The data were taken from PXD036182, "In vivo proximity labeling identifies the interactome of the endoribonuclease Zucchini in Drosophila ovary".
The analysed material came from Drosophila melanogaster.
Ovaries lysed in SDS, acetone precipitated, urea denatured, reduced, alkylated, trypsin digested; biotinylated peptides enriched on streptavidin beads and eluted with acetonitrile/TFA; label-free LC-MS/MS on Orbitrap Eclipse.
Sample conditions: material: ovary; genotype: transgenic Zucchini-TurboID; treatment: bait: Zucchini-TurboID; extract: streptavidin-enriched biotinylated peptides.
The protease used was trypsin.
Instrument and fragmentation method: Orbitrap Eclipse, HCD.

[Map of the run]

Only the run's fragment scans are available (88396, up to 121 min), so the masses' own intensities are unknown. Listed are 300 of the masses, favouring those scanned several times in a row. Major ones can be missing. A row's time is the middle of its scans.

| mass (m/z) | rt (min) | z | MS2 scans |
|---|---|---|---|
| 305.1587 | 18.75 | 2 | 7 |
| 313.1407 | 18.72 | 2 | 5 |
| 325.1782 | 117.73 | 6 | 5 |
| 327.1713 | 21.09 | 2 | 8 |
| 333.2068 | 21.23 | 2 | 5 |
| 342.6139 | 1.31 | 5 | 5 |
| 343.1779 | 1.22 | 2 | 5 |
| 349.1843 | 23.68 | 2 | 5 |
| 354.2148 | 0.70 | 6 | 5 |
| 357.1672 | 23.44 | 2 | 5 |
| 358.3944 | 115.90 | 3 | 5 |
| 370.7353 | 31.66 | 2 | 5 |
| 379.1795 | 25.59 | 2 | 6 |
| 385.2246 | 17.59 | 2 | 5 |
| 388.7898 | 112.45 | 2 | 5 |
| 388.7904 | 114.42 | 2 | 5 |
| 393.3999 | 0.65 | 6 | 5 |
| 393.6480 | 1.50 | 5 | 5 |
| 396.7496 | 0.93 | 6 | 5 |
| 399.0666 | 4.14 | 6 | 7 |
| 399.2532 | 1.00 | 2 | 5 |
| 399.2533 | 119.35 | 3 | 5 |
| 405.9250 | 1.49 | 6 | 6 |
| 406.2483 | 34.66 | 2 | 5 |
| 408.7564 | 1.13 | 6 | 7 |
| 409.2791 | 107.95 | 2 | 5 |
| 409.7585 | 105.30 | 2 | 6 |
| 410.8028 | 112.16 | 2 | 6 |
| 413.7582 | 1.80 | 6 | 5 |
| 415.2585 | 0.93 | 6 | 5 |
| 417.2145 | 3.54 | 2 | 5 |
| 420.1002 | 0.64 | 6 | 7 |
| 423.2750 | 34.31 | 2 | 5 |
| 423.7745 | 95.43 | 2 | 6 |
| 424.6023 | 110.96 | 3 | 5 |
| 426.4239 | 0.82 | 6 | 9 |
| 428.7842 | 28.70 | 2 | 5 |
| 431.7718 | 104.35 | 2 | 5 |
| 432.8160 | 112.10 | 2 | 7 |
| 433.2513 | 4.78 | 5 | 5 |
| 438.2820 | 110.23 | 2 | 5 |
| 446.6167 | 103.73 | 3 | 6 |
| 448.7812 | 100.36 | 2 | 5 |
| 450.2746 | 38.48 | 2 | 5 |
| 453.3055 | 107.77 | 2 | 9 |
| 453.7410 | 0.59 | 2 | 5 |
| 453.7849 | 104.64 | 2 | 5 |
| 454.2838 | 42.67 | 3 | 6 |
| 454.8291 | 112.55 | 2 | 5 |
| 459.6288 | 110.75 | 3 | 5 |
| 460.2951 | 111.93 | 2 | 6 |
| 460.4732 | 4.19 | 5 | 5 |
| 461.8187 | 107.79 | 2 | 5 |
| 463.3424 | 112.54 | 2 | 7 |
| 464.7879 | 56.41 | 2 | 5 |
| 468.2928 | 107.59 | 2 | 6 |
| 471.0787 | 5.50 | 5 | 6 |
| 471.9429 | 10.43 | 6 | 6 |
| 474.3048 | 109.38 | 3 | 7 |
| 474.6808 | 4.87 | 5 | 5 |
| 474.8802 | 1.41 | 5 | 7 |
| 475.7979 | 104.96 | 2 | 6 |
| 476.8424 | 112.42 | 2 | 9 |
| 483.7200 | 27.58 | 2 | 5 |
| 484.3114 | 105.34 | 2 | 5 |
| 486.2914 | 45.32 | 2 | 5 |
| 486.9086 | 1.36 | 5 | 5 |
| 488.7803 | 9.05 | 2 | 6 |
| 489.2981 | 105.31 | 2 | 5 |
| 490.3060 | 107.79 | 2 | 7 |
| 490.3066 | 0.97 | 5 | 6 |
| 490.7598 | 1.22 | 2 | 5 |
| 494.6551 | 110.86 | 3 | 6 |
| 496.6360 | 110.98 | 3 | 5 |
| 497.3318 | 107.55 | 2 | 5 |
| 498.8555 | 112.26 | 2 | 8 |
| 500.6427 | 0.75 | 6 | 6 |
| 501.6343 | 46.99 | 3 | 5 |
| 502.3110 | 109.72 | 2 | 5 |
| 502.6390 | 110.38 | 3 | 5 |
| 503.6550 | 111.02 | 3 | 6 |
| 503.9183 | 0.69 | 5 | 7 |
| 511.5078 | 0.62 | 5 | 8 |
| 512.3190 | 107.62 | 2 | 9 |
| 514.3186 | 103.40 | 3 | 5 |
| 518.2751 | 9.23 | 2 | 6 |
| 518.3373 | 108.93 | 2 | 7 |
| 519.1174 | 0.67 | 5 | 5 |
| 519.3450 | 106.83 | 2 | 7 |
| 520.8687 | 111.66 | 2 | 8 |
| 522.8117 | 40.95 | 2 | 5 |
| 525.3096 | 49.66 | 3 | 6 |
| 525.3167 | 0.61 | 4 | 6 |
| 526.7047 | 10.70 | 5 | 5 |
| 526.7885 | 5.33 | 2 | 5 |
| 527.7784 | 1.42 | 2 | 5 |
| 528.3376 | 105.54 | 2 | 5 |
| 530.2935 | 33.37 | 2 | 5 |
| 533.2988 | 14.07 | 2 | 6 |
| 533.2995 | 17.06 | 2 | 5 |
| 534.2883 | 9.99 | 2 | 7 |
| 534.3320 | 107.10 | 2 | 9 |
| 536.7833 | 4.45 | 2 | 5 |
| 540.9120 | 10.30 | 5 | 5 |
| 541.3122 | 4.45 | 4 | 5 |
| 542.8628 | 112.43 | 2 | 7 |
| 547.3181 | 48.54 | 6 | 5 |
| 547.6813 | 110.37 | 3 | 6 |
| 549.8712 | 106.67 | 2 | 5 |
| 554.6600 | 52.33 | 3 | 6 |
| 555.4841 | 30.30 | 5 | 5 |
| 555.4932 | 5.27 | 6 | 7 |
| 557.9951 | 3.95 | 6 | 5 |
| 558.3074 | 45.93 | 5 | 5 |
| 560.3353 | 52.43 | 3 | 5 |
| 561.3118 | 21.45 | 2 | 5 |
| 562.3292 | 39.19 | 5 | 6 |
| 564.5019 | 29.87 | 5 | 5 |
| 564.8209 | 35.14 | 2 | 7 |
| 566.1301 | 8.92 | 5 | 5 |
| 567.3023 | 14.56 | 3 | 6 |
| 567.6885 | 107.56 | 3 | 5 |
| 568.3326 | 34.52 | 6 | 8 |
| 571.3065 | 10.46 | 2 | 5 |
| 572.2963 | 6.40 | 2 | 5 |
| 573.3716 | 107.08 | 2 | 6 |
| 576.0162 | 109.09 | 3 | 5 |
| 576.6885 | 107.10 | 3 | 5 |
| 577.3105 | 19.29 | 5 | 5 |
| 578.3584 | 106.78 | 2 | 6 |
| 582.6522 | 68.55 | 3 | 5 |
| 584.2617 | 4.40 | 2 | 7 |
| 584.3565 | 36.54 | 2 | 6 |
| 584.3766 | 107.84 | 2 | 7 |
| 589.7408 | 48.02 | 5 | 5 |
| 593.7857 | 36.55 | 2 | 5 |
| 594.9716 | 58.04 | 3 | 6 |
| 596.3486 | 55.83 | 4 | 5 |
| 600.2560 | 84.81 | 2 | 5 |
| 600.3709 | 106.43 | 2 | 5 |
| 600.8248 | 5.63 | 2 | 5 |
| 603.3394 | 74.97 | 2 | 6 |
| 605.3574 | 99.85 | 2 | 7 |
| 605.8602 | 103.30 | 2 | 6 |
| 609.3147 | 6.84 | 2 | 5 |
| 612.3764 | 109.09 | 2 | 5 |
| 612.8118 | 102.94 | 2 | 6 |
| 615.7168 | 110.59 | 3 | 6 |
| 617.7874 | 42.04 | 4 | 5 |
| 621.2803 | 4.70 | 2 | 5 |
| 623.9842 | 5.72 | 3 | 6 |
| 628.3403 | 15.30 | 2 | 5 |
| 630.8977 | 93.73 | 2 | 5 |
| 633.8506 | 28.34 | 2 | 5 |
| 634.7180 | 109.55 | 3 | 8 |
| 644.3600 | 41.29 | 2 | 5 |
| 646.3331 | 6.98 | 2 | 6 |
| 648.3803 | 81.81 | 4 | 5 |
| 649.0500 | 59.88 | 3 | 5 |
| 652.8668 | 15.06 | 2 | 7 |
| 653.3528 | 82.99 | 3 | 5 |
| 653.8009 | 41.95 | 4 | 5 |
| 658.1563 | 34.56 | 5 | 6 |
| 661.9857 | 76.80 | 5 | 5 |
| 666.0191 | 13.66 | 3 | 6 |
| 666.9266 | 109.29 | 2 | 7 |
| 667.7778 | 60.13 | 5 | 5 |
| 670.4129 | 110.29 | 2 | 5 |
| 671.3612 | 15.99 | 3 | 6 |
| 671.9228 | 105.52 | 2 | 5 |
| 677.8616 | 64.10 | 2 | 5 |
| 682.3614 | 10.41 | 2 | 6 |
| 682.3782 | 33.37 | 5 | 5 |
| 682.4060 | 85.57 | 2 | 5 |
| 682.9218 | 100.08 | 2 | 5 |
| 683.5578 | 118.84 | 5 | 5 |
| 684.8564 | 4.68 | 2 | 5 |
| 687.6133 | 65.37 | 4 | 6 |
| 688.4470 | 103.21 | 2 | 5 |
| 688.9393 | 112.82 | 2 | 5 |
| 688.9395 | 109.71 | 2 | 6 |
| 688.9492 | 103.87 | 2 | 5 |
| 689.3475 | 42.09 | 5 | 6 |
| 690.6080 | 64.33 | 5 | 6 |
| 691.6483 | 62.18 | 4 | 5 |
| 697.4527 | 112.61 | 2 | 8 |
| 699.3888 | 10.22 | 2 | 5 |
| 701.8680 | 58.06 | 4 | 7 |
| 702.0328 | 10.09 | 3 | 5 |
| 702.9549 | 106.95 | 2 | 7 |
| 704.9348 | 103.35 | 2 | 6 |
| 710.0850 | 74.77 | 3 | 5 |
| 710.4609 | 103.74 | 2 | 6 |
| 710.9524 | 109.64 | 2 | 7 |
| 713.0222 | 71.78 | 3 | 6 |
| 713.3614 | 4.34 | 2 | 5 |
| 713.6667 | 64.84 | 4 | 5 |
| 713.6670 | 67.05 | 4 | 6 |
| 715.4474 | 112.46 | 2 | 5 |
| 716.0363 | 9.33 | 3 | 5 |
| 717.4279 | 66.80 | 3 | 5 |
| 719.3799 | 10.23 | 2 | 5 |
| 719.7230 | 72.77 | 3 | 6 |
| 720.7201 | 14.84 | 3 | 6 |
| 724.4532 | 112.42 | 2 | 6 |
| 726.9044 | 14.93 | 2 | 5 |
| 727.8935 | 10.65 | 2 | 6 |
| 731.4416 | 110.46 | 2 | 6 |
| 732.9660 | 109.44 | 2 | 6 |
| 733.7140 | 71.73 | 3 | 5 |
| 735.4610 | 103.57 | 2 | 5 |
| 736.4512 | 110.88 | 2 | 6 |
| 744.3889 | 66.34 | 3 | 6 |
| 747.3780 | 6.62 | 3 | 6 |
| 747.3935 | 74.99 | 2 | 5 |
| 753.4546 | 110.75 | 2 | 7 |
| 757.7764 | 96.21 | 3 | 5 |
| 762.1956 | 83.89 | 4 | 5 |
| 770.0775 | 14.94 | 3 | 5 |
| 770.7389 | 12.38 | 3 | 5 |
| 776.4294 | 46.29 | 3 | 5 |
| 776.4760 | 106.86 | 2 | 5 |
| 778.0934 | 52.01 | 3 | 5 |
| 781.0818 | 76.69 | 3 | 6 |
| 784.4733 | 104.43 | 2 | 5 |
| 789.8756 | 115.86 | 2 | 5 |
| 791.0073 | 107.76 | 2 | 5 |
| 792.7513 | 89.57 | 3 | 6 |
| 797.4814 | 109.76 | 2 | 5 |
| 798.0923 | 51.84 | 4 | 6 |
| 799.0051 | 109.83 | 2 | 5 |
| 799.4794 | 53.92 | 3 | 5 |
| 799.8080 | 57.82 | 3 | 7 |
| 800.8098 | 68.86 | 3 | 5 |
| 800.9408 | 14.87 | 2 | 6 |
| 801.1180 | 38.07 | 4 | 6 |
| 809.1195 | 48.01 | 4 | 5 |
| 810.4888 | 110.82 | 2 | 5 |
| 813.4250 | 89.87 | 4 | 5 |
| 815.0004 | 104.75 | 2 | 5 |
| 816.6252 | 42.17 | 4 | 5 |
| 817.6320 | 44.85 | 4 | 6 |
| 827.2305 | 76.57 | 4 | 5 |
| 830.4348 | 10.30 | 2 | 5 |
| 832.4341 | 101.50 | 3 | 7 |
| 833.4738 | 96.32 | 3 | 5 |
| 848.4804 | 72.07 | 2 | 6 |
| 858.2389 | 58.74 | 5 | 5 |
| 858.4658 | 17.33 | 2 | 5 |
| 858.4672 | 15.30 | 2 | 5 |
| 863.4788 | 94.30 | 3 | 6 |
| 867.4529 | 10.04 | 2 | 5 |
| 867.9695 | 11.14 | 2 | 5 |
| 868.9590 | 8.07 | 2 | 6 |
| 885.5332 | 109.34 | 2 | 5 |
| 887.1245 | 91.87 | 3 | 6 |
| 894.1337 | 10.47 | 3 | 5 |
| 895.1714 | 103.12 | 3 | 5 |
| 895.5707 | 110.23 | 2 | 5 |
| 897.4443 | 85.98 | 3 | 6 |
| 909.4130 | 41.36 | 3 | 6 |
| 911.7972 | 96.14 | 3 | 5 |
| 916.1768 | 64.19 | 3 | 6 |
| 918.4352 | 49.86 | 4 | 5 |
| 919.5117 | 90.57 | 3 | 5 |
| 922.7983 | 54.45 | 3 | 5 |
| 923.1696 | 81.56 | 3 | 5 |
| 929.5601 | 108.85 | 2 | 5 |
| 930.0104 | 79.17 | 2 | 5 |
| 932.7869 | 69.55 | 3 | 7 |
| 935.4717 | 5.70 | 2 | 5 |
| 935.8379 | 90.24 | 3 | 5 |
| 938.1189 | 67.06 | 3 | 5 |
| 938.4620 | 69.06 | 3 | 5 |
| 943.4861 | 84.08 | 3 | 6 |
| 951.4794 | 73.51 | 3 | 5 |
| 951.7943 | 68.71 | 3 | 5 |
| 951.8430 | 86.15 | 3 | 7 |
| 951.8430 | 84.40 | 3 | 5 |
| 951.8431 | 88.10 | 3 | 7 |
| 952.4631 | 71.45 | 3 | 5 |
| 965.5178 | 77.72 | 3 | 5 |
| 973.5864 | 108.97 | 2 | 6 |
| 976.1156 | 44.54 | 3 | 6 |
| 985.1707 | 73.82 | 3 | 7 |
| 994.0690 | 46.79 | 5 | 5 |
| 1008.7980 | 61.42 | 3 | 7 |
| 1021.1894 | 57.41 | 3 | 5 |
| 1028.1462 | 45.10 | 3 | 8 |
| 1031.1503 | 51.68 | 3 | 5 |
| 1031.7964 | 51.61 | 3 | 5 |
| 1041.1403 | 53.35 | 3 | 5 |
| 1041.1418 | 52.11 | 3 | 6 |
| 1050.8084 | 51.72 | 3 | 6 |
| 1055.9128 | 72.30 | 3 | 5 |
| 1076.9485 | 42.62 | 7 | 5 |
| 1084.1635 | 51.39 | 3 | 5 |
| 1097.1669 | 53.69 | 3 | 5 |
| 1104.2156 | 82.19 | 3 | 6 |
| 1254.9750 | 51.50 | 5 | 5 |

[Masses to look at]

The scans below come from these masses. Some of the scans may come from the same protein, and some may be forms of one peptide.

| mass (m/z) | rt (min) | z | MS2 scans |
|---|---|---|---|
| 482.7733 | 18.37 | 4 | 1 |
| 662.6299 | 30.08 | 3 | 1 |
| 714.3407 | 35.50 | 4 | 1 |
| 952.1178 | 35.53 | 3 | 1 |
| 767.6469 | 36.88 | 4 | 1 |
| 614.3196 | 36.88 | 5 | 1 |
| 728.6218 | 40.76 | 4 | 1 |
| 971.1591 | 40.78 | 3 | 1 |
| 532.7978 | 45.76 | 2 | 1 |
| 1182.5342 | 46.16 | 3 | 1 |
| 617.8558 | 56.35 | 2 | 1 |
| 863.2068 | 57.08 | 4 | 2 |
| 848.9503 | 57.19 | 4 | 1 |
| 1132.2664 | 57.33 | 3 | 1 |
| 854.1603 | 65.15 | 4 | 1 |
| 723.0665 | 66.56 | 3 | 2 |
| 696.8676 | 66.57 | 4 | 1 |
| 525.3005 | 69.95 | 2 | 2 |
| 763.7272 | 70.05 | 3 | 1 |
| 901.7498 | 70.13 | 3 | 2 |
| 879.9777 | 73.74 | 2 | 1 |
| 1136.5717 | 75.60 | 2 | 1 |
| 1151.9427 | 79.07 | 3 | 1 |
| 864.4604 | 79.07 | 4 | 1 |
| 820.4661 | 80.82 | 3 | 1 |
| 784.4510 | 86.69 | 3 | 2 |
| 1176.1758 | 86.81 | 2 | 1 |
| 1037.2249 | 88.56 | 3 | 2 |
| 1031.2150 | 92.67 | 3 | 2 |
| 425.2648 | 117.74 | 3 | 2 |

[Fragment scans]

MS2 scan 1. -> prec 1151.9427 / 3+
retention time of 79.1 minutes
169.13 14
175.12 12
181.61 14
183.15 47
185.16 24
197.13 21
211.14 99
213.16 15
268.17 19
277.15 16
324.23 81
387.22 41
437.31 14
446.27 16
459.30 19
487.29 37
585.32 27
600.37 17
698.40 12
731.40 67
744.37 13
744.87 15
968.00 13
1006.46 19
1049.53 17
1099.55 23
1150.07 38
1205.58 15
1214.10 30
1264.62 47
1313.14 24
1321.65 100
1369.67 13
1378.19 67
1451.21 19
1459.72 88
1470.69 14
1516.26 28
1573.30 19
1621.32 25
Peptide matches: {"LVPLLYLNTQTTYSVLFPIRDC[+57.0215]DVGEAVTR": "90%"}
Assignments:
ion	m/z
internal VP-CO	169.13
y1	175.12
internal PL-CO	183.15
a2	185.16
internal VP	197.13
internal PL	211.14
b2	213.16
internal LY	277.15
internal PLL	324.23
y4	446.27
internal PLLY	487.29
internal PLLYL	600.37
y7	731.40
y13++	744.37
y13++ M+1	744.87
y9	1006.46
y19++	1099.55
y20++	1150.07
y21-NH3++	1205.58
y21++	1214.10
y22++	1264.62
y23-NH3++	1313.14
y23++	1321.65
y24-NH3++	1369.67
y24++	1378.19
y25-NH3++	1451.21
y25++	1459.72
y13-NH3	1470.69
y26++	1516.26
y28++	1621.32

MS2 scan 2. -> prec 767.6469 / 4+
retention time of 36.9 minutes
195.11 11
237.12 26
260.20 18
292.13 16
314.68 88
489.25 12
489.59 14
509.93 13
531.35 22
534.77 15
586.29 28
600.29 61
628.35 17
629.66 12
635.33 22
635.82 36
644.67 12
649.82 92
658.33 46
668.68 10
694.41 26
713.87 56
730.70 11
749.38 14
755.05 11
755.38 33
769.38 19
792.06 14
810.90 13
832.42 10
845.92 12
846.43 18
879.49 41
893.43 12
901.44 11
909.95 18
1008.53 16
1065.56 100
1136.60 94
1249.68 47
Peptide matches: {"RSRIDYYGGMVKTYQLAGEGQYGTLLK": "99%"}
Assignments:
ion	m/z
y2	260.20
internal YQ	292.13
b5++	314.68
b13+++	509.93
y5	531.35
b9++	534.77
b10++	600.29
b5	628.35
b16+++	644.67
b11++	649.82
y6	694.41
b12++	713.87
b13-H2O++	755.38
b21+++	792.06
b14++	845.92
b14++ M+1	846.43
y8	879.49
b15-NH3++	901.44
b15++	909.95
y9	1008.53
y10	1065.56
y11	1136.60
y12	1249.68

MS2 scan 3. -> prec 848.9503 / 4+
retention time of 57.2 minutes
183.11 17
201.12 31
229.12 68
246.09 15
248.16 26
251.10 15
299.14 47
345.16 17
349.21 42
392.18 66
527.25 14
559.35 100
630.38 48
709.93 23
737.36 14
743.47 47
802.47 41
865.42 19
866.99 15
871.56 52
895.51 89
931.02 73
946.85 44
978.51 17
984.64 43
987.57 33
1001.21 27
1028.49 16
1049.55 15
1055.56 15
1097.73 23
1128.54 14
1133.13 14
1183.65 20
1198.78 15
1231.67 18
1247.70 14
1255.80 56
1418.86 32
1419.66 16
Peptide matches: {"IDYYGGMVKTYQLAGEGQYGTLLKLAPITTK": "99%"}
Assignments:
ion	m/z
a2	201.12
b2	229.12
internal GGM	246.09
y2	248.16
internal GGMV	345.16
y3	349.21
b3	392.18
y5	559.35
y6	630.38
y13++	709.93
y7	743.47
y15++	802.47
y16++	866.99
y8	871.56
y17++	895.51
y18++	931.02
y27+++	946.85
y9	984.64
y19++	987.57
y28+++	1001.21
y29+++	1055.56
y10	1097.73
b10	1128.54
y21++	1133.13
y22++	1183.65
y11	1198.78
y23++	1247.70
y12	1255.80
y13	1418.86
b12	1419.66

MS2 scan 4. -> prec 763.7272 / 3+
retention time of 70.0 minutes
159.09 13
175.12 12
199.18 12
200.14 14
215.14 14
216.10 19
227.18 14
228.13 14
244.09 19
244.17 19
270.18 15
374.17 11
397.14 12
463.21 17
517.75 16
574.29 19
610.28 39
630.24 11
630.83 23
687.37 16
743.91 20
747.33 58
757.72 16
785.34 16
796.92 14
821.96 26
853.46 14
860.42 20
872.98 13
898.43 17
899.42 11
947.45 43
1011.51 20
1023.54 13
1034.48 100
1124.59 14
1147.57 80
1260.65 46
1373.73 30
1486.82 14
Peptide matches: {"QDSTNTGVLLLLSSIHFQC[+57.0215]R": "99%"}
Assignments:
ion	m/z
y1	175.12
internal LL-CO	199.18
a2	216.10
internal LL	227.18
b2	244.09
internal GVL	270.18
y5++	374.17
y3	463.21
y8++	517.75
y9++	574.29
y4	610.28
b6-NH3	630.24
y10++	630.83
y11++	687.37
y12++	743.91
y5	747.33
p-H2O+++	757.72
b8-H2O	785.34
y14++	821.96
y6	860.42
b9-H2O	898.43
b9-NH3	899.42
y7	947.45
b10-H2O	1011.51
y18++	1023.54
y8	1034.48
b11-H2O	1124.59
y9	1147.57
y10	1260.65
y11	1373.73
y12	1486.82

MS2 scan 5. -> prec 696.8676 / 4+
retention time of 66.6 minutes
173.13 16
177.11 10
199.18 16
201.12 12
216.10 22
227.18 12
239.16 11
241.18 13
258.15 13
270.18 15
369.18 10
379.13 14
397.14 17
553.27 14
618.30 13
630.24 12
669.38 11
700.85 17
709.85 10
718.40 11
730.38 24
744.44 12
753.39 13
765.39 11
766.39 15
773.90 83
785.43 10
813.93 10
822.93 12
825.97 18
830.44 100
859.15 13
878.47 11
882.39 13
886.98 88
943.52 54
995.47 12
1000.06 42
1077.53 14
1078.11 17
Peptide matches: {"[-17.0265]-QDSTNTGVLLLLSSIHFQC[+57.0215]RRLDK": "90%"}
Assignments:
ion	m/z
internal LS-CO	173.13
internal LL-CO	199.18
internal LS	201.12
internal TN	216.10
internal LL	227.18
internal TGV	258.15
internal GVL	270.18
b4-H2O	397.14
b6	630.24
y11++	730.38
y12-NH3++	765.39
y12++	773.90
b16-H2O++	822.93
y13++	830.44
y14-NH3++	878.47
b9-NH3	882.39
y14++	886.98
y15++	943.52
b10-NH3	995.47
y16++	1000.06
y18++	1078.11

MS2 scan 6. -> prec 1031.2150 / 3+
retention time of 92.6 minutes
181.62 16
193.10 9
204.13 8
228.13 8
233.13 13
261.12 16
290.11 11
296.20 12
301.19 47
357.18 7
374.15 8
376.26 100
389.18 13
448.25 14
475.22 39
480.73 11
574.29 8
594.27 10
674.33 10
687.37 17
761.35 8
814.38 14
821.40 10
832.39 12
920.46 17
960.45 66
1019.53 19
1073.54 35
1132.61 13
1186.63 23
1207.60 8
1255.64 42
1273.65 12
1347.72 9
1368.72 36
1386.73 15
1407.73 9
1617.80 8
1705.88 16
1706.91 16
Peptide matches: {"[-17.0265]-QQHPSLSAQLLSIPYVDVLVVNMQFPGK": "99%"}
Assignments:
ion	m/z
y2	204.13
internal PY-CO	233.13
internal PY	261.12
y3	301.19
internal NMQ	374.15
y4	448.25
internal PYVD	475.22
b9++	480.73
internal PYVDV	574.29
b6	674.33
internal PYVDVL	687.37
b7	761.35
b8-H2O	814.38
y7	821.40
b8	832.39
y8	920.46
b9	960.45
y9	1019.53
b10	1073.54
y10	1132.61
b11	1186.63
b12-H2O	1255.64
b12	1273.65
b13-H2O	1368.72
b13	1386.73
y15	1705.88

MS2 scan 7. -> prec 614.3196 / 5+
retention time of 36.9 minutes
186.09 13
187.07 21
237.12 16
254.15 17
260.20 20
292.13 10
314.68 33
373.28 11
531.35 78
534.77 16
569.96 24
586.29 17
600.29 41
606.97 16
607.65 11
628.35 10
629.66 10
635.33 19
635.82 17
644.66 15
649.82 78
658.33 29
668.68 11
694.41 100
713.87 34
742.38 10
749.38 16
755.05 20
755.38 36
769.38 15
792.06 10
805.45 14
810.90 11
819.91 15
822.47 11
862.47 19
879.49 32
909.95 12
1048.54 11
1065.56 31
The same neutral mass as scan 2, at another charge and at about the same time. The peaks in common include that scan's b15++, b16+++, b21+++, y2, y5, y6, y8 and y10.
Peptide matches: {"RSRIDYYGGMVKTYQLAGEGQYGTLLK": "99%"}
Assignments:
ion	m/z
internal GQ	186.09
internal GE	187.07
y2	260.20
internal YQ	292.13
b5++	314.68
y3	373.28
y5	531.35
b9++	534.77
b10++	600.29
b15+++	606.97
b5	628.35
b16+++	644.66
b11++	649.82
y6	694.41
b12++	713.87
b20+++	749.38
b13-H2O++	755.38
b21+++	792.06
y7-NH3	805.45
y7	822.47
y8-NH3	862.47
y8	879.49
b15++	909.95
y10-NH3	1048.54
y10	1065.56

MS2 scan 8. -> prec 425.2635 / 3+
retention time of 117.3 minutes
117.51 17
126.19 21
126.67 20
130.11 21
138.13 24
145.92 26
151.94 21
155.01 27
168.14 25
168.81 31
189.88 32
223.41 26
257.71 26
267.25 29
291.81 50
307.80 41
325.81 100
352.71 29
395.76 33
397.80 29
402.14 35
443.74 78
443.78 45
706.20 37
Peptide matches: not identified

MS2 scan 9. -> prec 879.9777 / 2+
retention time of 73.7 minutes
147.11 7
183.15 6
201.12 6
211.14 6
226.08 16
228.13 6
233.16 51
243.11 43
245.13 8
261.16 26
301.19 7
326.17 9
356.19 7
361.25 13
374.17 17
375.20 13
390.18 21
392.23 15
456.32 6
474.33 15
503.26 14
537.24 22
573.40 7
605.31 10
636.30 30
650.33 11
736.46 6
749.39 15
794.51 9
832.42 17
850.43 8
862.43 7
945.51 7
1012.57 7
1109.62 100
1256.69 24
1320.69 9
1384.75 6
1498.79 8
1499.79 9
Peptide matches: {"FINQFPFEYVITIK": "99%"}
Assignments:
ion	m/z
y1	147.11
internal IN	228.13
a2	233.16
internal NQ	243.11
internal FP	245.13
b2	261.16
internal INQ	356.19
y3	361.25
internal PFE	374.17
b3	375.20
internal NQF	390.18
y4-H2O	456.32
y4	474.33
b4	503.26
internal PFEY	537.24
y5	573.40
internal PFEYV	636.30
b5	650.33
y6	736.46
internal PFEYVI	749.39
y8	1012.57
y9	1109.62
y10	1256.69
y11	1384.75
y12	1498.79
y12 M+1	1499.79

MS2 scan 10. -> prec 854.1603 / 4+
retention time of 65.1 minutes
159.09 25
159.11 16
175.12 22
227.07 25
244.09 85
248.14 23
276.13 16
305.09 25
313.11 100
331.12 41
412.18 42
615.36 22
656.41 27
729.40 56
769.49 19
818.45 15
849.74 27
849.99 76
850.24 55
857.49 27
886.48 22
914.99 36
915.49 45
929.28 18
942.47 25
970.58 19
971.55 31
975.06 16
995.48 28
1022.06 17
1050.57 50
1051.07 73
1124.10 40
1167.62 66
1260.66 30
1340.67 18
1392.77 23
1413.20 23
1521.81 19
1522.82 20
Peptide matches: {"DQSVC[+57.0215]GSC[+57.0215]WSFGTIGHLEGAFFLKNGGNLVR": "99%"}
Assignments:
ion	m/z
immonium W	159.09
y1	175.12
b2-NH3	227.07
b2	244.09
internal GAF	276.13
internal C[+57.0215]GS	305.09
b3-H2O	313.11
b3	331.12
b4-H2O	412.18
y6	615.36
y7	729.40
y8	857.49
y16++	886.48
y17++	914.99
y17++ M+1	915.49
y9	970.58
y27+++	995.48
y19++	1022.06
y20++	1050.57
y20++ M+1	1051.07
y21++	1124.10
y22++	1167.62
y23++	1260.66
y24++	1340.67
y13	1392.77
y14	1521.81
y14 M+1	1522.82

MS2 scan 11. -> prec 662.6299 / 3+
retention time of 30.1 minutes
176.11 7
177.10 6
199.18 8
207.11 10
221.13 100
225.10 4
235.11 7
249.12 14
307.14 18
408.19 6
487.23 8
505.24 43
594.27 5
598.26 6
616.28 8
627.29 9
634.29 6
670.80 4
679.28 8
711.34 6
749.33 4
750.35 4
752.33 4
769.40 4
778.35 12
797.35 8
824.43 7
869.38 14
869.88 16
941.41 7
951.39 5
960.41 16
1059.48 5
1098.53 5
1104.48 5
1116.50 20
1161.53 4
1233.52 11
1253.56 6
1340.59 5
Peptide matches: {"TFSFYSHGVYYEPTC[+57.0215]K": "99%"}
Assignments:
ion	m/z
internal FS-CO	207.11
a2	221.13
internal SH	225.10
internal FS	235.11
b2	249.12
y2	307.14
y3	408.19
y4-H2O	487.23
y4	505.24
y5-H2O	616.28
y10++	627.29
y5	634.29
y11++	670.80
y12++	752.33
y6	797.35
y14++	869.38
y14++ M+1	869.88
y7	960.41
y8	1059.48
y9	1116.50
y10	1253.56
y11	1340.59

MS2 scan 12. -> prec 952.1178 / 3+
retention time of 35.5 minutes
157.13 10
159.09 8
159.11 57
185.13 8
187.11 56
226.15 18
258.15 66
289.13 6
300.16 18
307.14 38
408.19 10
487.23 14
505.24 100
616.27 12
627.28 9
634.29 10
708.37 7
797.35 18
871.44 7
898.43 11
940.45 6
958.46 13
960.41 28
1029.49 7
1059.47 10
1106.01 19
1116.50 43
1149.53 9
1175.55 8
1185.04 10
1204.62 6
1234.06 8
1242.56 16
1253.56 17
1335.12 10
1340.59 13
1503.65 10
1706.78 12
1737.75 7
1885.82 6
Against scan 11, the neutral mass is about 868.46 Da heavier. Shared peaks include scan 11's y5, y6, y7, y8, y9, y10, y10++ and y11.
Peptide matches: {"SVAIDASPKTFSFYSHGVYYEPTC[+57.0215]K": "99%"}
Assignments:
ion	m/z
internal AI-CO	157.13
a2	159.11
internal AI	185.13
b2	187.11
internal PK	226.15
b3	258.15
y2-H2O	289.13
internal AID	300.16
y2	307.14
y3	408.19
y4-H2O	487.23
y4	505.24
y5-H2O	616.27
y10++	627.28
y5	634.29
internal PKTFSF	708.37
y6	797.35
b17++	898.43
y7	960.41
b19++	1029.49
y8	1059.47
y18++	1106.01
y9	1116.50
y19++	1149.53
b21++	1175.55
y20++	1185.04
b12	1204.62
y21-NH3++	1234.06
y21++	1242.56
y10	1253.56
y11	1340.59
y12	1503.65
y14	1737.75

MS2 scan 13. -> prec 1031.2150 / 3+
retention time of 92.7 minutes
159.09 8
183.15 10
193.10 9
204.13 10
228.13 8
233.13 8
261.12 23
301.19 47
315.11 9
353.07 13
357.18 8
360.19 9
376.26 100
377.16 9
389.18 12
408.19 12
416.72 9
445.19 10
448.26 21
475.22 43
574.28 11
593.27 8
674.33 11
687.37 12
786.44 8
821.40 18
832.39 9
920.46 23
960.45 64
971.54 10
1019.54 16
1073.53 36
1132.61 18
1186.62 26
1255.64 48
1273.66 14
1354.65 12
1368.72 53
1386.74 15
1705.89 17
Same precursor as scan 6 and at about the same time. Recurring here: that scan's y2, y3, y4, y7, y8, y9, y10 and y15.
Peptide matches: {"[-17.0265]-QQHPSLSAQLLSIPYVDVLVVNMQFPGK": "99%"}
Assignments:
ion	m/z
y2	204.13
internal PY-CO	233.13
internal PY	261.12
y3	301.19
internal PYV	360.19
b3	377.16
y4	448.26
internal PYVD	475.22
internal PYVDV	574.28
b6	674.33
internal PYVDVL	687.37
y7	821.40
b8	832.39
y8	920.46
b9	960.45
y9	1019.54
b10	1073.53
y10	1132.61
b11	1186.62
b12-H2O	1255.64
b12	1273.66
b13-H2O	1368.72
b13	1386.74
y15	1705.89

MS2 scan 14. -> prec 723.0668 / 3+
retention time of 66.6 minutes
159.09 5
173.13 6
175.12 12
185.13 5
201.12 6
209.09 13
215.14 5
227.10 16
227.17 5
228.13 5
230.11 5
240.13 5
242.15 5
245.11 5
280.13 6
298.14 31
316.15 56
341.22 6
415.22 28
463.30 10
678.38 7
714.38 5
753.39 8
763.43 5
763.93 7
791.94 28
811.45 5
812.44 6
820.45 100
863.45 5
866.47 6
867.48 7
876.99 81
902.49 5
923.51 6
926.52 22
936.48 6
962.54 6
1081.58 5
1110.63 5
Peptide matches: {"[+42.0106]-TTAVLGGGLSGLSAGYYLLRR": "90%"}
Assignments:
ion	m/z
internal LS-CO	173.13
y1	175.12
internal LS	201.12
b2-H2O	227.10
internal LL	227.17
internal LGG	228.13
b2	245.11
b3-H2O	298.14
b3	316.15
internal AVLG	341.22
b4	415.22
y12++	678.38
y14++	763.43
y14++ M+1	763.93
y15++	791.94
y16-H2O++	811.45
y16++	820.45
y17++	876.99
y7-NH3	923.51
y18++	926.52
y9-NH3	1081.58

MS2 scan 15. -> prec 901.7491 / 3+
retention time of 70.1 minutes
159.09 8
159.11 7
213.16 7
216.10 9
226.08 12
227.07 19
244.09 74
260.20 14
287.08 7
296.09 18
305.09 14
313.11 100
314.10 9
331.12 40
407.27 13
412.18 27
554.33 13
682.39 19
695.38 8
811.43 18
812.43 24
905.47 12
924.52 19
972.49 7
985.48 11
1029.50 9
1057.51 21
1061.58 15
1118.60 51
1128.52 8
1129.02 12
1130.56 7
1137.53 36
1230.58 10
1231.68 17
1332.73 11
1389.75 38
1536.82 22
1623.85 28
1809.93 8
Relative to scan 10, this peptide measures about 710.39 Da lighter. Shared peaks include scan 10's b2 and b3. Shifted by that mass, divided by the ion's charge: that scan's y9 to 260.20 (y2 here), y13 to 682.39 (y6 here), y14 to 811.43 (y7 here), y20++ to 695.38 (y13++ here), y22++ to 812.43 (y15++ here).
Peptide matches: {"DQSVC[+57.0215]GSC[+57.0215]WSFGTIGHLEGAFFLK": "99%"}
Assignments:
ion	m/z
immonium W	159.09
a2	216.10
b2-H2O	226.08
b2-NH3	227.07
b2	244.09
y2	260.20
internal C[+57.0215]GS-H2O	287.08
internal C[+57.0215]GS	305.09
b3-H2O	313.11
b3-NH3	314.10
b3	331.12
y3	407.27
b4-H2O	412.18
y4	554.33
y6	682.39
y13++	695.38
y7	811.43
y15++	812.43
y16++	905.47
y8	924.52
y17++	985.48
y19++	1057.51
y9	1061.58
y10	1118.60
y20-H2O++	1128.52
y20-NH3++	1129.02
y20++	1137.53
y22++	1230.58
y11	1231.68
y12	1332.73
y13	1389.75
y14	1536.82
y15	1623.85
y16	1809.93

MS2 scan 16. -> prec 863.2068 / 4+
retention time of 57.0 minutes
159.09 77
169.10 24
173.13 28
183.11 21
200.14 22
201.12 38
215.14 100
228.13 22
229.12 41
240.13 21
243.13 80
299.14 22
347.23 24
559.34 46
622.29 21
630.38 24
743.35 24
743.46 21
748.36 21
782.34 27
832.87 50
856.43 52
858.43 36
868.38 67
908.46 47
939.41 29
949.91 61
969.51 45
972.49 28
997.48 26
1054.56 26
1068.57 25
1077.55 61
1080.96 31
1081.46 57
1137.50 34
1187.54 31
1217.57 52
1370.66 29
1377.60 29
Peptide matches: {"IDYYGGMVKTYQLAGEGQYGTLLK[+57.0215]LAPITTK": "15%", "IDYYGGMVK[+57.0215]TYQLAGEGQYGTLLKLAPITTK": "15%"}
Localization is not certain.
Assignments (best match):
ion	m/z
a2	201.12
b2	229.12
y5	559.34
y6	630.38
y7	743.46

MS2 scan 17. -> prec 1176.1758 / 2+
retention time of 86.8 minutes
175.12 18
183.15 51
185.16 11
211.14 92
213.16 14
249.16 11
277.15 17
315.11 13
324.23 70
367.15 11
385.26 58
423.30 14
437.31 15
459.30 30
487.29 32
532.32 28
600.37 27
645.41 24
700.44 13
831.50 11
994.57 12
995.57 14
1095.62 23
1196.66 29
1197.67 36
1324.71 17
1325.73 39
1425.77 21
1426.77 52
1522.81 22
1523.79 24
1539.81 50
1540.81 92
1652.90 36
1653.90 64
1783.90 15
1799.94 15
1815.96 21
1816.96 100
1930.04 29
Peptide matches: {"LVPLLYLNTQTTYSVLFPIR": "99%"}
Assignments:
ion	m/z
y1	175.12
a2	185.16
b2	213.16
internal PLL	324.23
y3	385.26
b4	423.30
internal PLLY	487.29
y4	532.32
internal PLLYL	600.37
y5	645.41
y7	831.50
y8	994.57
y8 M+1	995.57
y9	1095.62
y10	1196.66
y10 M+1	1197.67
y11	1324.71
y12	1425.77
y13	1539.81
y13 M+1	1540.81
y14	1652.90
y14 M+1	1653.90
y15	1815.96

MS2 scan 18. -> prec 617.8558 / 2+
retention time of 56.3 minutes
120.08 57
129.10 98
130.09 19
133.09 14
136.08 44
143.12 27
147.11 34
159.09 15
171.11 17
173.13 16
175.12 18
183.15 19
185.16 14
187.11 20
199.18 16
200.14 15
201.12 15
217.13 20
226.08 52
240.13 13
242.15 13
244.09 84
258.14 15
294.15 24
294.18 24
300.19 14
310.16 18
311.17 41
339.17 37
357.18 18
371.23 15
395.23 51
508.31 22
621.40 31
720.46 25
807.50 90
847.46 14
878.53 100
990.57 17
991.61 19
Peptide matches: {"ENIASVLITFK": "99%"}
Assignments:
ion	m/z
immonium F	120.08
y1-H2O	129.10
y1-NH3	130.09
y1	147.11
internal SV	187.11
b2-H2O	226.08
internal ASV-H2O	240.13
b2	244.09
internal ASV	258.14
y2	294.18
internal SVL	300.19
b3-H2O	339.17
b3	357.18
internal IASV	371.23
y3	395.23
y4	508.31
y5	621.40
y6	720.46
y7	807.50
y8	878.53
y9	991.61

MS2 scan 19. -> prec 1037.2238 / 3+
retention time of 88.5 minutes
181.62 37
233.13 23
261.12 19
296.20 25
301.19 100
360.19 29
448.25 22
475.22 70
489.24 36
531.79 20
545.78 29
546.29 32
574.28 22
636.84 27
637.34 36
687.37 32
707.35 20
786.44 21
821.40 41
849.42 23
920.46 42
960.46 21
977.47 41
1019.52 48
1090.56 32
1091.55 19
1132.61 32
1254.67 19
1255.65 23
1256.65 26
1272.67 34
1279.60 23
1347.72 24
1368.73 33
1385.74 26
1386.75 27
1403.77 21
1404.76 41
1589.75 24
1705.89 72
Peptide matches: {"QQHPSLSAQLLSIPYVDVLVVNMQFPGK selected as M+1": "90%"}
Assignments:
ion	m/z
internal PY-CO	233.13
internal PY	261.12
y3	301.19
internal PYV	360.19
y4	448.25
internal PYVD	475.22
b9++	489.24
b10++	545.78
b10++ M+1	546.29
internal PYVDV	574.28
b12-H2O++	636.84
b12-H2O++ M+1	637.34
internal PYVDVL	687.37
y6	707.35
y7	821.40
b8	849.42
y8	920.46
b9	977.47
y9	1019.52
b10	1090.56
y10	1132.61
b12-H2O	1272.67
b13-H2O	1385.74
b13-H2O M+1	1386.75
b13	1403.77
y15	1705.89

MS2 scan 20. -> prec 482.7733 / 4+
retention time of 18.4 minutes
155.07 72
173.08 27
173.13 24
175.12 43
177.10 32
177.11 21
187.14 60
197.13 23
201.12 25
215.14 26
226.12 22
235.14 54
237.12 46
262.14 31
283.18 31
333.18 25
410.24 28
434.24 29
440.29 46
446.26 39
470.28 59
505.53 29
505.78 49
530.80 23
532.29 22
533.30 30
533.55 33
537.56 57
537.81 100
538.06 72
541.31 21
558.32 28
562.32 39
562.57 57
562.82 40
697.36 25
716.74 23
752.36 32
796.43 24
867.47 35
Peptide matches: {"NRAKLTYTLAVNHLADK": "99%"}
Assignments:
ion	m/z
y2	262.14
b5-H2O++	283.18
y3	333.18
y8++	434.24
y4	446.26
b4	470.28
y10-H2O++	532.29
y10++	541.31
b10-NH3++	558.32
y6	697.36
y7	796.43
y8	867.47

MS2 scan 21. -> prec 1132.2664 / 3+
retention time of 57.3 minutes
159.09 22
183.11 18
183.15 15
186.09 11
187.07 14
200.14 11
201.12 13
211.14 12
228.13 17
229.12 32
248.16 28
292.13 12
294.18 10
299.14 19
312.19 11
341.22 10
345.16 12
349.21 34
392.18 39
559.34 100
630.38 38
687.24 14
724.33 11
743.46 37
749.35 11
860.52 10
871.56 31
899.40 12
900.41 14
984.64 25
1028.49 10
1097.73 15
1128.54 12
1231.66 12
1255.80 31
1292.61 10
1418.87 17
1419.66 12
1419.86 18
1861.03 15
Peptide matches: {"IDYYGGMVKTYQLAGEGQYGTLLKLAPITTK selected as M+2": "99%"}
Assignments:
ion	m/z
internal PI-CO	183.15
internal GQ	186.09
internal GE	187.07
a2	201.12
internal PI	211.14
b2	229.12
y2	248.16
internal YQ	292.13
internal PIT-H2O	294.18
internal PIT	312.19
internal GGMV	345.16
y3	349.21
b3	392.18
y5	559.34
y6	630.38
y7	743.46
y8	871.56
b8	899.40
y9	984.64
y10	1097.73
b10	1128.54
y12	1255.80
y13	1418.87
b12	1419.66
y13 M+1	1419.86
y18	1861.03

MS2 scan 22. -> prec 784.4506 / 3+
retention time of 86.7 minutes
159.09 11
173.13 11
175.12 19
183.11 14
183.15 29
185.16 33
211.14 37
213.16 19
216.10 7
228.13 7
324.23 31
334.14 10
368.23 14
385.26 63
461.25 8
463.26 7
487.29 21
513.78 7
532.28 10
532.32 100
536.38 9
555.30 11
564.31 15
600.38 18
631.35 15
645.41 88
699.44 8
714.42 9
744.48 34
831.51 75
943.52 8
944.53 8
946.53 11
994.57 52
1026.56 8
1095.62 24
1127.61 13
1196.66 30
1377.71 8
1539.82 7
The same neutral mass as scan 17, at another charge and at about the same time. Recurring here: scan 17's y3, y4, y5, y7, y8, y9, y10 and y13.
Peptide matches: {"LVPLLYLNTQTTYSVLFPIR": "99%"}
Assignments:
ion	m/z
y1	175.12
internal PL-CO	183.15
a2	185.16
internal PL	211.14
b2	213.16
internal NT	216.10
internal LN	228.13
internal PLL	324.23
y3-NH3	368.23
y3	385.26
internal PLLY	487.29
y4	532.32
b5	536.38
internal PLLYL	600.38
y5	645.41
b6	699.44
internal PLLYLN	714.42
y6	744.48
y7	831.51
y8	994.57
y9	1095.62
y10	1196.66
y13	1539.82

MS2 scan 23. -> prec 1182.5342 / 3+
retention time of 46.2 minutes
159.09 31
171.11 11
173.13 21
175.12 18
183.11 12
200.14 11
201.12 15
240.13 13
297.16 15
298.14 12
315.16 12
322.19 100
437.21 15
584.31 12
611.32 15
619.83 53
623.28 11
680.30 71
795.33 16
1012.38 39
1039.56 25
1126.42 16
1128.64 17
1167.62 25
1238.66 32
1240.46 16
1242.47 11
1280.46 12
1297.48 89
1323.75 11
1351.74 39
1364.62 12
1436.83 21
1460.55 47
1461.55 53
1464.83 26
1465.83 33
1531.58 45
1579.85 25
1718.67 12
Peptide matches: {"NGGNLVRLSQQALIDC[+57.0215]SWAYGNNGC[+57.0215]DGGEDFR selected as M+2": "99%"}
Assignments:
ion	m/z
immonium W	159.09
internal LS-CO	173.13
y1	175.12
internal LS-H2O	183.11
internal LS	201.12
y2	322.19
y3	437.21
b11++	584.31
b12-NH3++	611.32
b12++	619.83
y5	623.28
y6	680.30
y7	795.33
y9	1012.38
b10	1039.56
y10	1126.42
b11	1167.62
b12	1238.66
y11	1240.46
y12-NH3	1280.46
y12	1297.48
a13	1323.75
b13	1351.74
a14	1436.83
y13	1460.55
y13 M+1	1461.55
b14	1464.83
b14 M+1	1465.83
y14	1531.58
b15	1579.85

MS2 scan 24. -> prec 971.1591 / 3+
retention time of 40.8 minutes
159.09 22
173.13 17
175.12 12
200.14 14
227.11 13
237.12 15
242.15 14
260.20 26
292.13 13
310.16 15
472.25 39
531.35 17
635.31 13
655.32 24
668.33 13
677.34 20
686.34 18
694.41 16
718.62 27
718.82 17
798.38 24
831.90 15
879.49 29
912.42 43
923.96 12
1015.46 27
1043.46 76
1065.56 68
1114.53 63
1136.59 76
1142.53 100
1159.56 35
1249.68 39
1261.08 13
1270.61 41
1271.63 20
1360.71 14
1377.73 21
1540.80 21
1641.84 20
Relative to scan 2, the neutral mass is about 156.10 Da lighter. Shared peaks include scan 2's y2, y5, y6, y8, y10, y11 and y12. Moved by the same mass, divided by the ion's charge: scan 2's b5 to 472.25 (b4 here), b15++ to 831.90 (b14++ here).
Peptide matches: {"SRIDYYGGMVKTYQLAGEGQYGTLLK": "99%"}
Assignments:
ion	m/z
b2-NH3	227.11
internal QL	242.15
y2	260.20
internal YQ	292.13
b4	472.25
y5	531.35
b5	635.31
b12-H2O++	677.34
b12++	686.34
y6	694.41
b6	798.38
b14++	831.90
y8	879.49
b8	912.42
b16++	923.96
a9	1015.46
b9	1043.46
y10	1065.56
a10	1114.53
y11	1136.59
b10	1142.53
y12	1249.68
b23-H2O++	1261.08
b11	1270.61
y13-NH3	1360.71
y13	1377.73
y14	1540.80
y15	1641.84

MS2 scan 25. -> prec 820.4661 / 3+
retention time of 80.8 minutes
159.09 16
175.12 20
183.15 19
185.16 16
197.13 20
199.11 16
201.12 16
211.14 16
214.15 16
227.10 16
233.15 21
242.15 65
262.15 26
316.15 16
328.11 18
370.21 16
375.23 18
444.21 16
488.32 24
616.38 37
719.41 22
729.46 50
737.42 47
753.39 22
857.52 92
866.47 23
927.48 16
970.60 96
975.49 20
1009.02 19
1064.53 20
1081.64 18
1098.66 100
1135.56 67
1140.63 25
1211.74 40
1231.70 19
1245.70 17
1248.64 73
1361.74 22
Peptide matches: {"SPLPQTLPDDAIIQIQLQLLSR": "98%"}
Assignments:
ion	m/z
y1	175.12
internal PL-CO	183.15
internal LS	201.12
internal PL	211.14
internal IQ-CO	214.15
internal IQ	242.15
y2	262.15
internal PDD	328.11
internal QIQ	370.21
y3	375.23
y4	488.32
y5	616.38
b7-H2O	719.41
y6	729.46
b7	737.42
y7	857.52
y8	970.60
b10	1064.53
y9-NH3	1081.64
y9	1098.66
b11	1135.56
y10	1211.74
b12	1248.64
b13	1361.74

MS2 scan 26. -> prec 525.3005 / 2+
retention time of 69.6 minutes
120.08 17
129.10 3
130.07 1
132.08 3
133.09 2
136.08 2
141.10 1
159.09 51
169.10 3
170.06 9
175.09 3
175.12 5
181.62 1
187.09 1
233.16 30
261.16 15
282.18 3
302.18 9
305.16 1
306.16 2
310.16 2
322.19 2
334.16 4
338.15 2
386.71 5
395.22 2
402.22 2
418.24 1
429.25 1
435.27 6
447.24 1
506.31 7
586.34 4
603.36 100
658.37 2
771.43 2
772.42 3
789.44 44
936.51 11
Peptide matches: {"IFWPALFR": "99%"}
Assignments:
ion	m/z
immonium F	120.08
internal PA-CO	141.10
immonium W	159.09
internal PA	169.10
y1	175.12
a2	233.16
b2	261.16
internal PAL	282.18
y5++	302.18
y2-NH3	305.16
internal FW-CO	306.16
y2	322.19
internal FW	334.16
y6-NH3++	386.71
y6++	395.22
y3-NH3	418.24
internal PALF	429.25
y3	435.27
b3	447.24
y4	506.31
y5-NH3	586.34
y5	603.36
y6-NH3	772.42
y6	789.44
y7	936.51

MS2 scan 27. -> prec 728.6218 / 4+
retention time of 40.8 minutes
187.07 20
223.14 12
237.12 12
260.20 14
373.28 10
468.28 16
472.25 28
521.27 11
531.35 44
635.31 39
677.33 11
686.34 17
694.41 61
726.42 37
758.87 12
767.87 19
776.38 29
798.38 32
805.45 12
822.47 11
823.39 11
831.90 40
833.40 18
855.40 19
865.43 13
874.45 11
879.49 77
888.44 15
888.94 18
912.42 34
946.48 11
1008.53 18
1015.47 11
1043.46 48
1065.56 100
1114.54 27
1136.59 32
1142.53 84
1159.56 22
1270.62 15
Same neutral mass as scan 24, at another charge and at about the same time. Shared peaks include that scan's b12++, b14++, y2, y5, y6, y8, y10 and y11.
Peptide matches: {"SRIDYYGGMVKTYQLAGEGQYGTLLK": "99%"}
Assignments:
ion	m/z
internal GE	187.07
y2	260.20
y3	373.28
b4	472.25
internal KTYQ	521.27
y5	531.35
b5	635.31
b12-H2O++	677.33
b12++	686.34
y6	694.41
b13-H2O++	758.87
b13++	767.87
b6	798.38
y7-NH3	805.45
y7	822.47
b14-NH3++	823.39
b14++	831.90
b7	855.40
y8	879.49
b15++	888.44
b15++ M+1	888.94
b8	912.42
y9	1008.53
a9	1015.47
b9	1043.46
y10	1065.56
a10	1114.54
y11	1136.59
b10	1142.53
b11	1270.62

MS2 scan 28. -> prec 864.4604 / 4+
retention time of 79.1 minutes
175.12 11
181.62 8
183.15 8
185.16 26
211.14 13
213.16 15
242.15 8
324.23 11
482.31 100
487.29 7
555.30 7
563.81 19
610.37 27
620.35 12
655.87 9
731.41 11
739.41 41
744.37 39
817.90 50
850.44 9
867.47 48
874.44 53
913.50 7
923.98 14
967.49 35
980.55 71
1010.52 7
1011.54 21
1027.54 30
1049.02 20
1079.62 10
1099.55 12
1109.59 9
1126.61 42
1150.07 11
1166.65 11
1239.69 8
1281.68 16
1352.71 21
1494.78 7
Peptide matches: {"LVPLLYLNTQTTYSVLFPIRDC[+57.0215]DVGEAVTR selected as M+1": "90%"}
Assignments:
ion	m/z
y1	175.12
a2	185.16
b2	213.16
internal PLL	324.23
internal PLLY	487.29
y7	731.41
y13++	744.37
y14++	817.90
y15++	874.44
y16++	923.98
y17++	967.49
y18++	1049.02
y19++	1099.55
y20++	1150.07
b11-NH3	1239.69

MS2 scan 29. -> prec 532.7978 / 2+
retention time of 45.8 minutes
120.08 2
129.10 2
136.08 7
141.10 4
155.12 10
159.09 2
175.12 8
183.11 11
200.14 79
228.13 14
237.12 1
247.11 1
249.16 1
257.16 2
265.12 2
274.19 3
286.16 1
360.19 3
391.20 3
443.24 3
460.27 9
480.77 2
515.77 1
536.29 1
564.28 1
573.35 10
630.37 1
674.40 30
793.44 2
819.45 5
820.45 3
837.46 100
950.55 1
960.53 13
Peptide matches: {"NIYTLWVR": "99%"}
Assignments:
ion	m/z
immonium Y	136.08
immonium W	159.09
y1	175.12
a2	200.14
b2	228.13
internal YT-CO	237.12
internal YT-H2O	247.11
y2-NH3	257.16
internal YT	265.12
y2	274.19
internal WV	286.16
b3	391.20
y3-NH3	443.24
y3	460.27
internal YTLW	564.28
y4	573.35
y5	674.40
y6-H2O	819.45
y6	837.46
y7	950.55

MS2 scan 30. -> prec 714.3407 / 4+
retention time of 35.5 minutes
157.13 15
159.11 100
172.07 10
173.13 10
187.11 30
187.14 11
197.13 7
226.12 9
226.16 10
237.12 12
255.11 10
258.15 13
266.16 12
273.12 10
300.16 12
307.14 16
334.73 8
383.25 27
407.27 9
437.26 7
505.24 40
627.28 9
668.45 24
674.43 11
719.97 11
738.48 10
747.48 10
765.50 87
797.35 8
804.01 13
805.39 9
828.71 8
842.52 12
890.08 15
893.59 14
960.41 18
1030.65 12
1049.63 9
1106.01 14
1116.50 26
The same neutral mass as scan 12, in a different charge state and at about the same time. The peaks in common include scan 12's b3, y2, y4, y6, y7, y9, y10++ and y18++.
Peptide matches: {"SVAIDASPKTFSFYSHGVYYEPTC[+57.0215]K": "90%"}
Assignments:
ion	m/z
a2	159.11
b2	187.11
internal PK	226.16
b3	258.15
internal AID	300.16
y2	307.14
y4	505.24
y10++	627.28
y6	797.35
y21+++	828.71
y23+++	890.08
y7	960.41
y18++	1106.01
y9	1116.50

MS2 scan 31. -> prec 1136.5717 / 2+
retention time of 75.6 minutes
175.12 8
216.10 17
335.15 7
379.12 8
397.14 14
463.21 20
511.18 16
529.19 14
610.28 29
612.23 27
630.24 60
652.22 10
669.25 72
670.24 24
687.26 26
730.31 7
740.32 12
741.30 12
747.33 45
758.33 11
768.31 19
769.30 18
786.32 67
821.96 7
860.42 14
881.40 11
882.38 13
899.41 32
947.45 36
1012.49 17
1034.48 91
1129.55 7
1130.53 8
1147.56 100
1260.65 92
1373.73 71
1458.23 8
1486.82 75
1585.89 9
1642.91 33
Against scan 4, this peptide measures about 17.03 Da lighter. Shared peaks include that scan's y6, y7, y8, y9, y10, y11, y12 and y14++.
Peptide matches: {"[-17.0265]-QDSTNTGVLLLLSSIHFQC[+57.0215]R": "99%"}
Assignments:
ion	m/z
y1	175.12
internal TN	216.10
y2	335.15
b4-H2O	397.14
y3	463.21
b5-H2O	511.18
b5	529.19
y4	610.28
b6-H2O	612.23
b6	630.24
b7-H2O	669.25
b7	687.26
y5-NH3	730.31
y5	747.33
a8	758.33
b8-H2O	768.31
b8-NH3	769.30
b8	786.32
y14++	821.96
y6	860.42
b9-H2O	881.40
b9-NH3	882.38
b9	899.41
y7	947.45
b10	1012.49
y8	1034.48
y9-H2O	1129.55
y9-NH3	1130.53
y9	1147.56
y10	1260.65
y11	1373.73
y12	1486.82
y13	1585.89
y14	1642.91

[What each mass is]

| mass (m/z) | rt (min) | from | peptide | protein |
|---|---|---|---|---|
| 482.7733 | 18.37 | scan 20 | NRAKLTYTLAVNHLADK | CtsK1 |
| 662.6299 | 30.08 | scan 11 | TFSFYSHGVYYEPTC[+57.0215]K | CtsK1 |
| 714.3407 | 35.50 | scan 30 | SVAIDASPKTFSFYSHGVYYEPTC[+57.0215]K | CtsK1 |
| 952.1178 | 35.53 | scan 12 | SVAIDASPKTFSFYSHGVYYEPTC[+57.0215]K | CtsK1 |
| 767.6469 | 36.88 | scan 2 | RSRIDYYGGMVKTYQLAGEGQYGTLLK | CtsK1 |
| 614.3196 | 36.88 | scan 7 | RSRIDYYGGMVKTYQLAGEGQYGTLLK | CtsK1 |
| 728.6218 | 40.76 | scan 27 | SRIDYYGGMVKTYQLAGEGQYGTLLK | CtsK1 |
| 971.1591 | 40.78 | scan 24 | SRIDYYGGMVKTYQLAGEGQYGTLLK | CtsK1 |
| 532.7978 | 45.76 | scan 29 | NIYTLWVR | CtsK1 |
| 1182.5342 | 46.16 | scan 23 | NGGNLVRLSQQALIDC[+57.0215]SWAYGNNGC[+57.0215]DGGEDFR selected as M+2 | CtsK1 |
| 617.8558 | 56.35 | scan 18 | ENIASVLITFK | G6pd |
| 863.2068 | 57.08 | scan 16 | IDYYGGMVKTYQLAGEGQYGTLLK[+57.0215]LAPITTK (only a guess) | CtsK1, if the peptide is right |
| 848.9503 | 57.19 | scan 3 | IDYYGGMVKTYQLAGEGQYGTLLKLAPITTK | CtsK1 |
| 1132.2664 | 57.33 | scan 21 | IDYYGGMVKTYQLAGEGQYGTLLKLAPITTK selected as M+2 | CtsK1 |
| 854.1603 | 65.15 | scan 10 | DQSVC[+57.0215]GSC[+57.0215]WSFGTIGHLEGAFFLKNGGNLVR | CtsK1 |
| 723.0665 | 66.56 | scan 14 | [+42.0106]-TTAVLGGGLSGLSAGYYLLRR | Ppox |
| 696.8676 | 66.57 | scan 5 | [-17.0265]-QDSTNTGVLLLLSSIHFQC[+57.0215]RRLDK | sxc |
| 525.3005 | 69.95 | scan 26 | IFWPALFR | TTLL12 |
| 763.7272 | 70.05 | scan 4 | QDSTNTGVLLLLSSIHFQC[+57.0215]R | sxc |
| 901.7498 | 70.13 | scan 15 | DQSVC[+57.0215]GSC[+57.0215]WSFGTIGHLEGAFFLK | CtsK1 |
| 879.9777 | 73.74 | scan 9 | FINQFPFEYVITIK | TTLL12 |
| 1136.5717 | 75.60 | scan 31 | [-17.0265]-QDSTNTGVLLLLSSIHFQC[+57.0215]R | sxc |
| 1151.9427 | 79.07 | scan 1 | LVPLLYLNTQTTYSVLFPIRDC[+57.0215]DVGEAVTR | TTLL12 |
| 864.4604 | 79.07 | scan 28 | LVPLLYLNTQTTYSVLFPIRDC[+57.0215]DVGEAVTR selected as M+1 | TTLL12 |
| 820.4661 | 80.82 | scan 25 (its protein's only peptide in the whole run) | SPLPQTLPDDAIIQIQLQLLSR | Pop1 (rests on one peptide) |
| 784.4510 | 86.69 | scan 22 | LVPLLYLNTQTTYSVLFPIR | TTLL12 |
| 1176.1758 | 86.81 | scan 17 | LVPLLYLNTQTTYSVLFPIR | TTLL12 |
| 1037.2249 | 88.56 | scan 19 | QQHPSLSAQLLSIPYVDVLVVNMQFPGK selected as M+1 | Ppox |
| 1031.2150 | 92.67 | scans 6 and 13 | [-17.0265]-QQHPSLSAQLLSIPYVDVLVVNMQFPGK | Ppox |
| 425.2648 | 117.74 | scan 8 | unassigned | - |

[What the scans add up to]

- Scans 1, 9, 17, 22, 26 and 28: 4 peptides of LD38689p (TTLL12, Q7JVG6). These scans cover residues 26-33, 182-211 and 327-340 of its 626 residues.
- Scans 2, 3, 7, 10, 11, 12, 15, 20, 21, 23, 24, 27, 29 and 30: 10 peptides of 26-29kD-proteinase (CtsK1, Q9V3U6). These scans cover residues 56-89, 147-154, 280-296, 347-402 and 465-489 of its 549 residues. Scan 16 may belong here too.
- Scans 4, 5 and 31: 2 peptides of UDP-N-acetylglucosamine--peptide N-acetylglucosaminyltransferase 110 kDa subunit (sxc, Q7KJA9). These scans cover residues 79-102 of its 1059 residues.
- Scans 6, 13, 14 and 19: 2 peptides of Protoporphyrinogen oxidase (Ppox, Q9U8D0). These scans cover residues 2-22 and 305-332 of its 475 residues.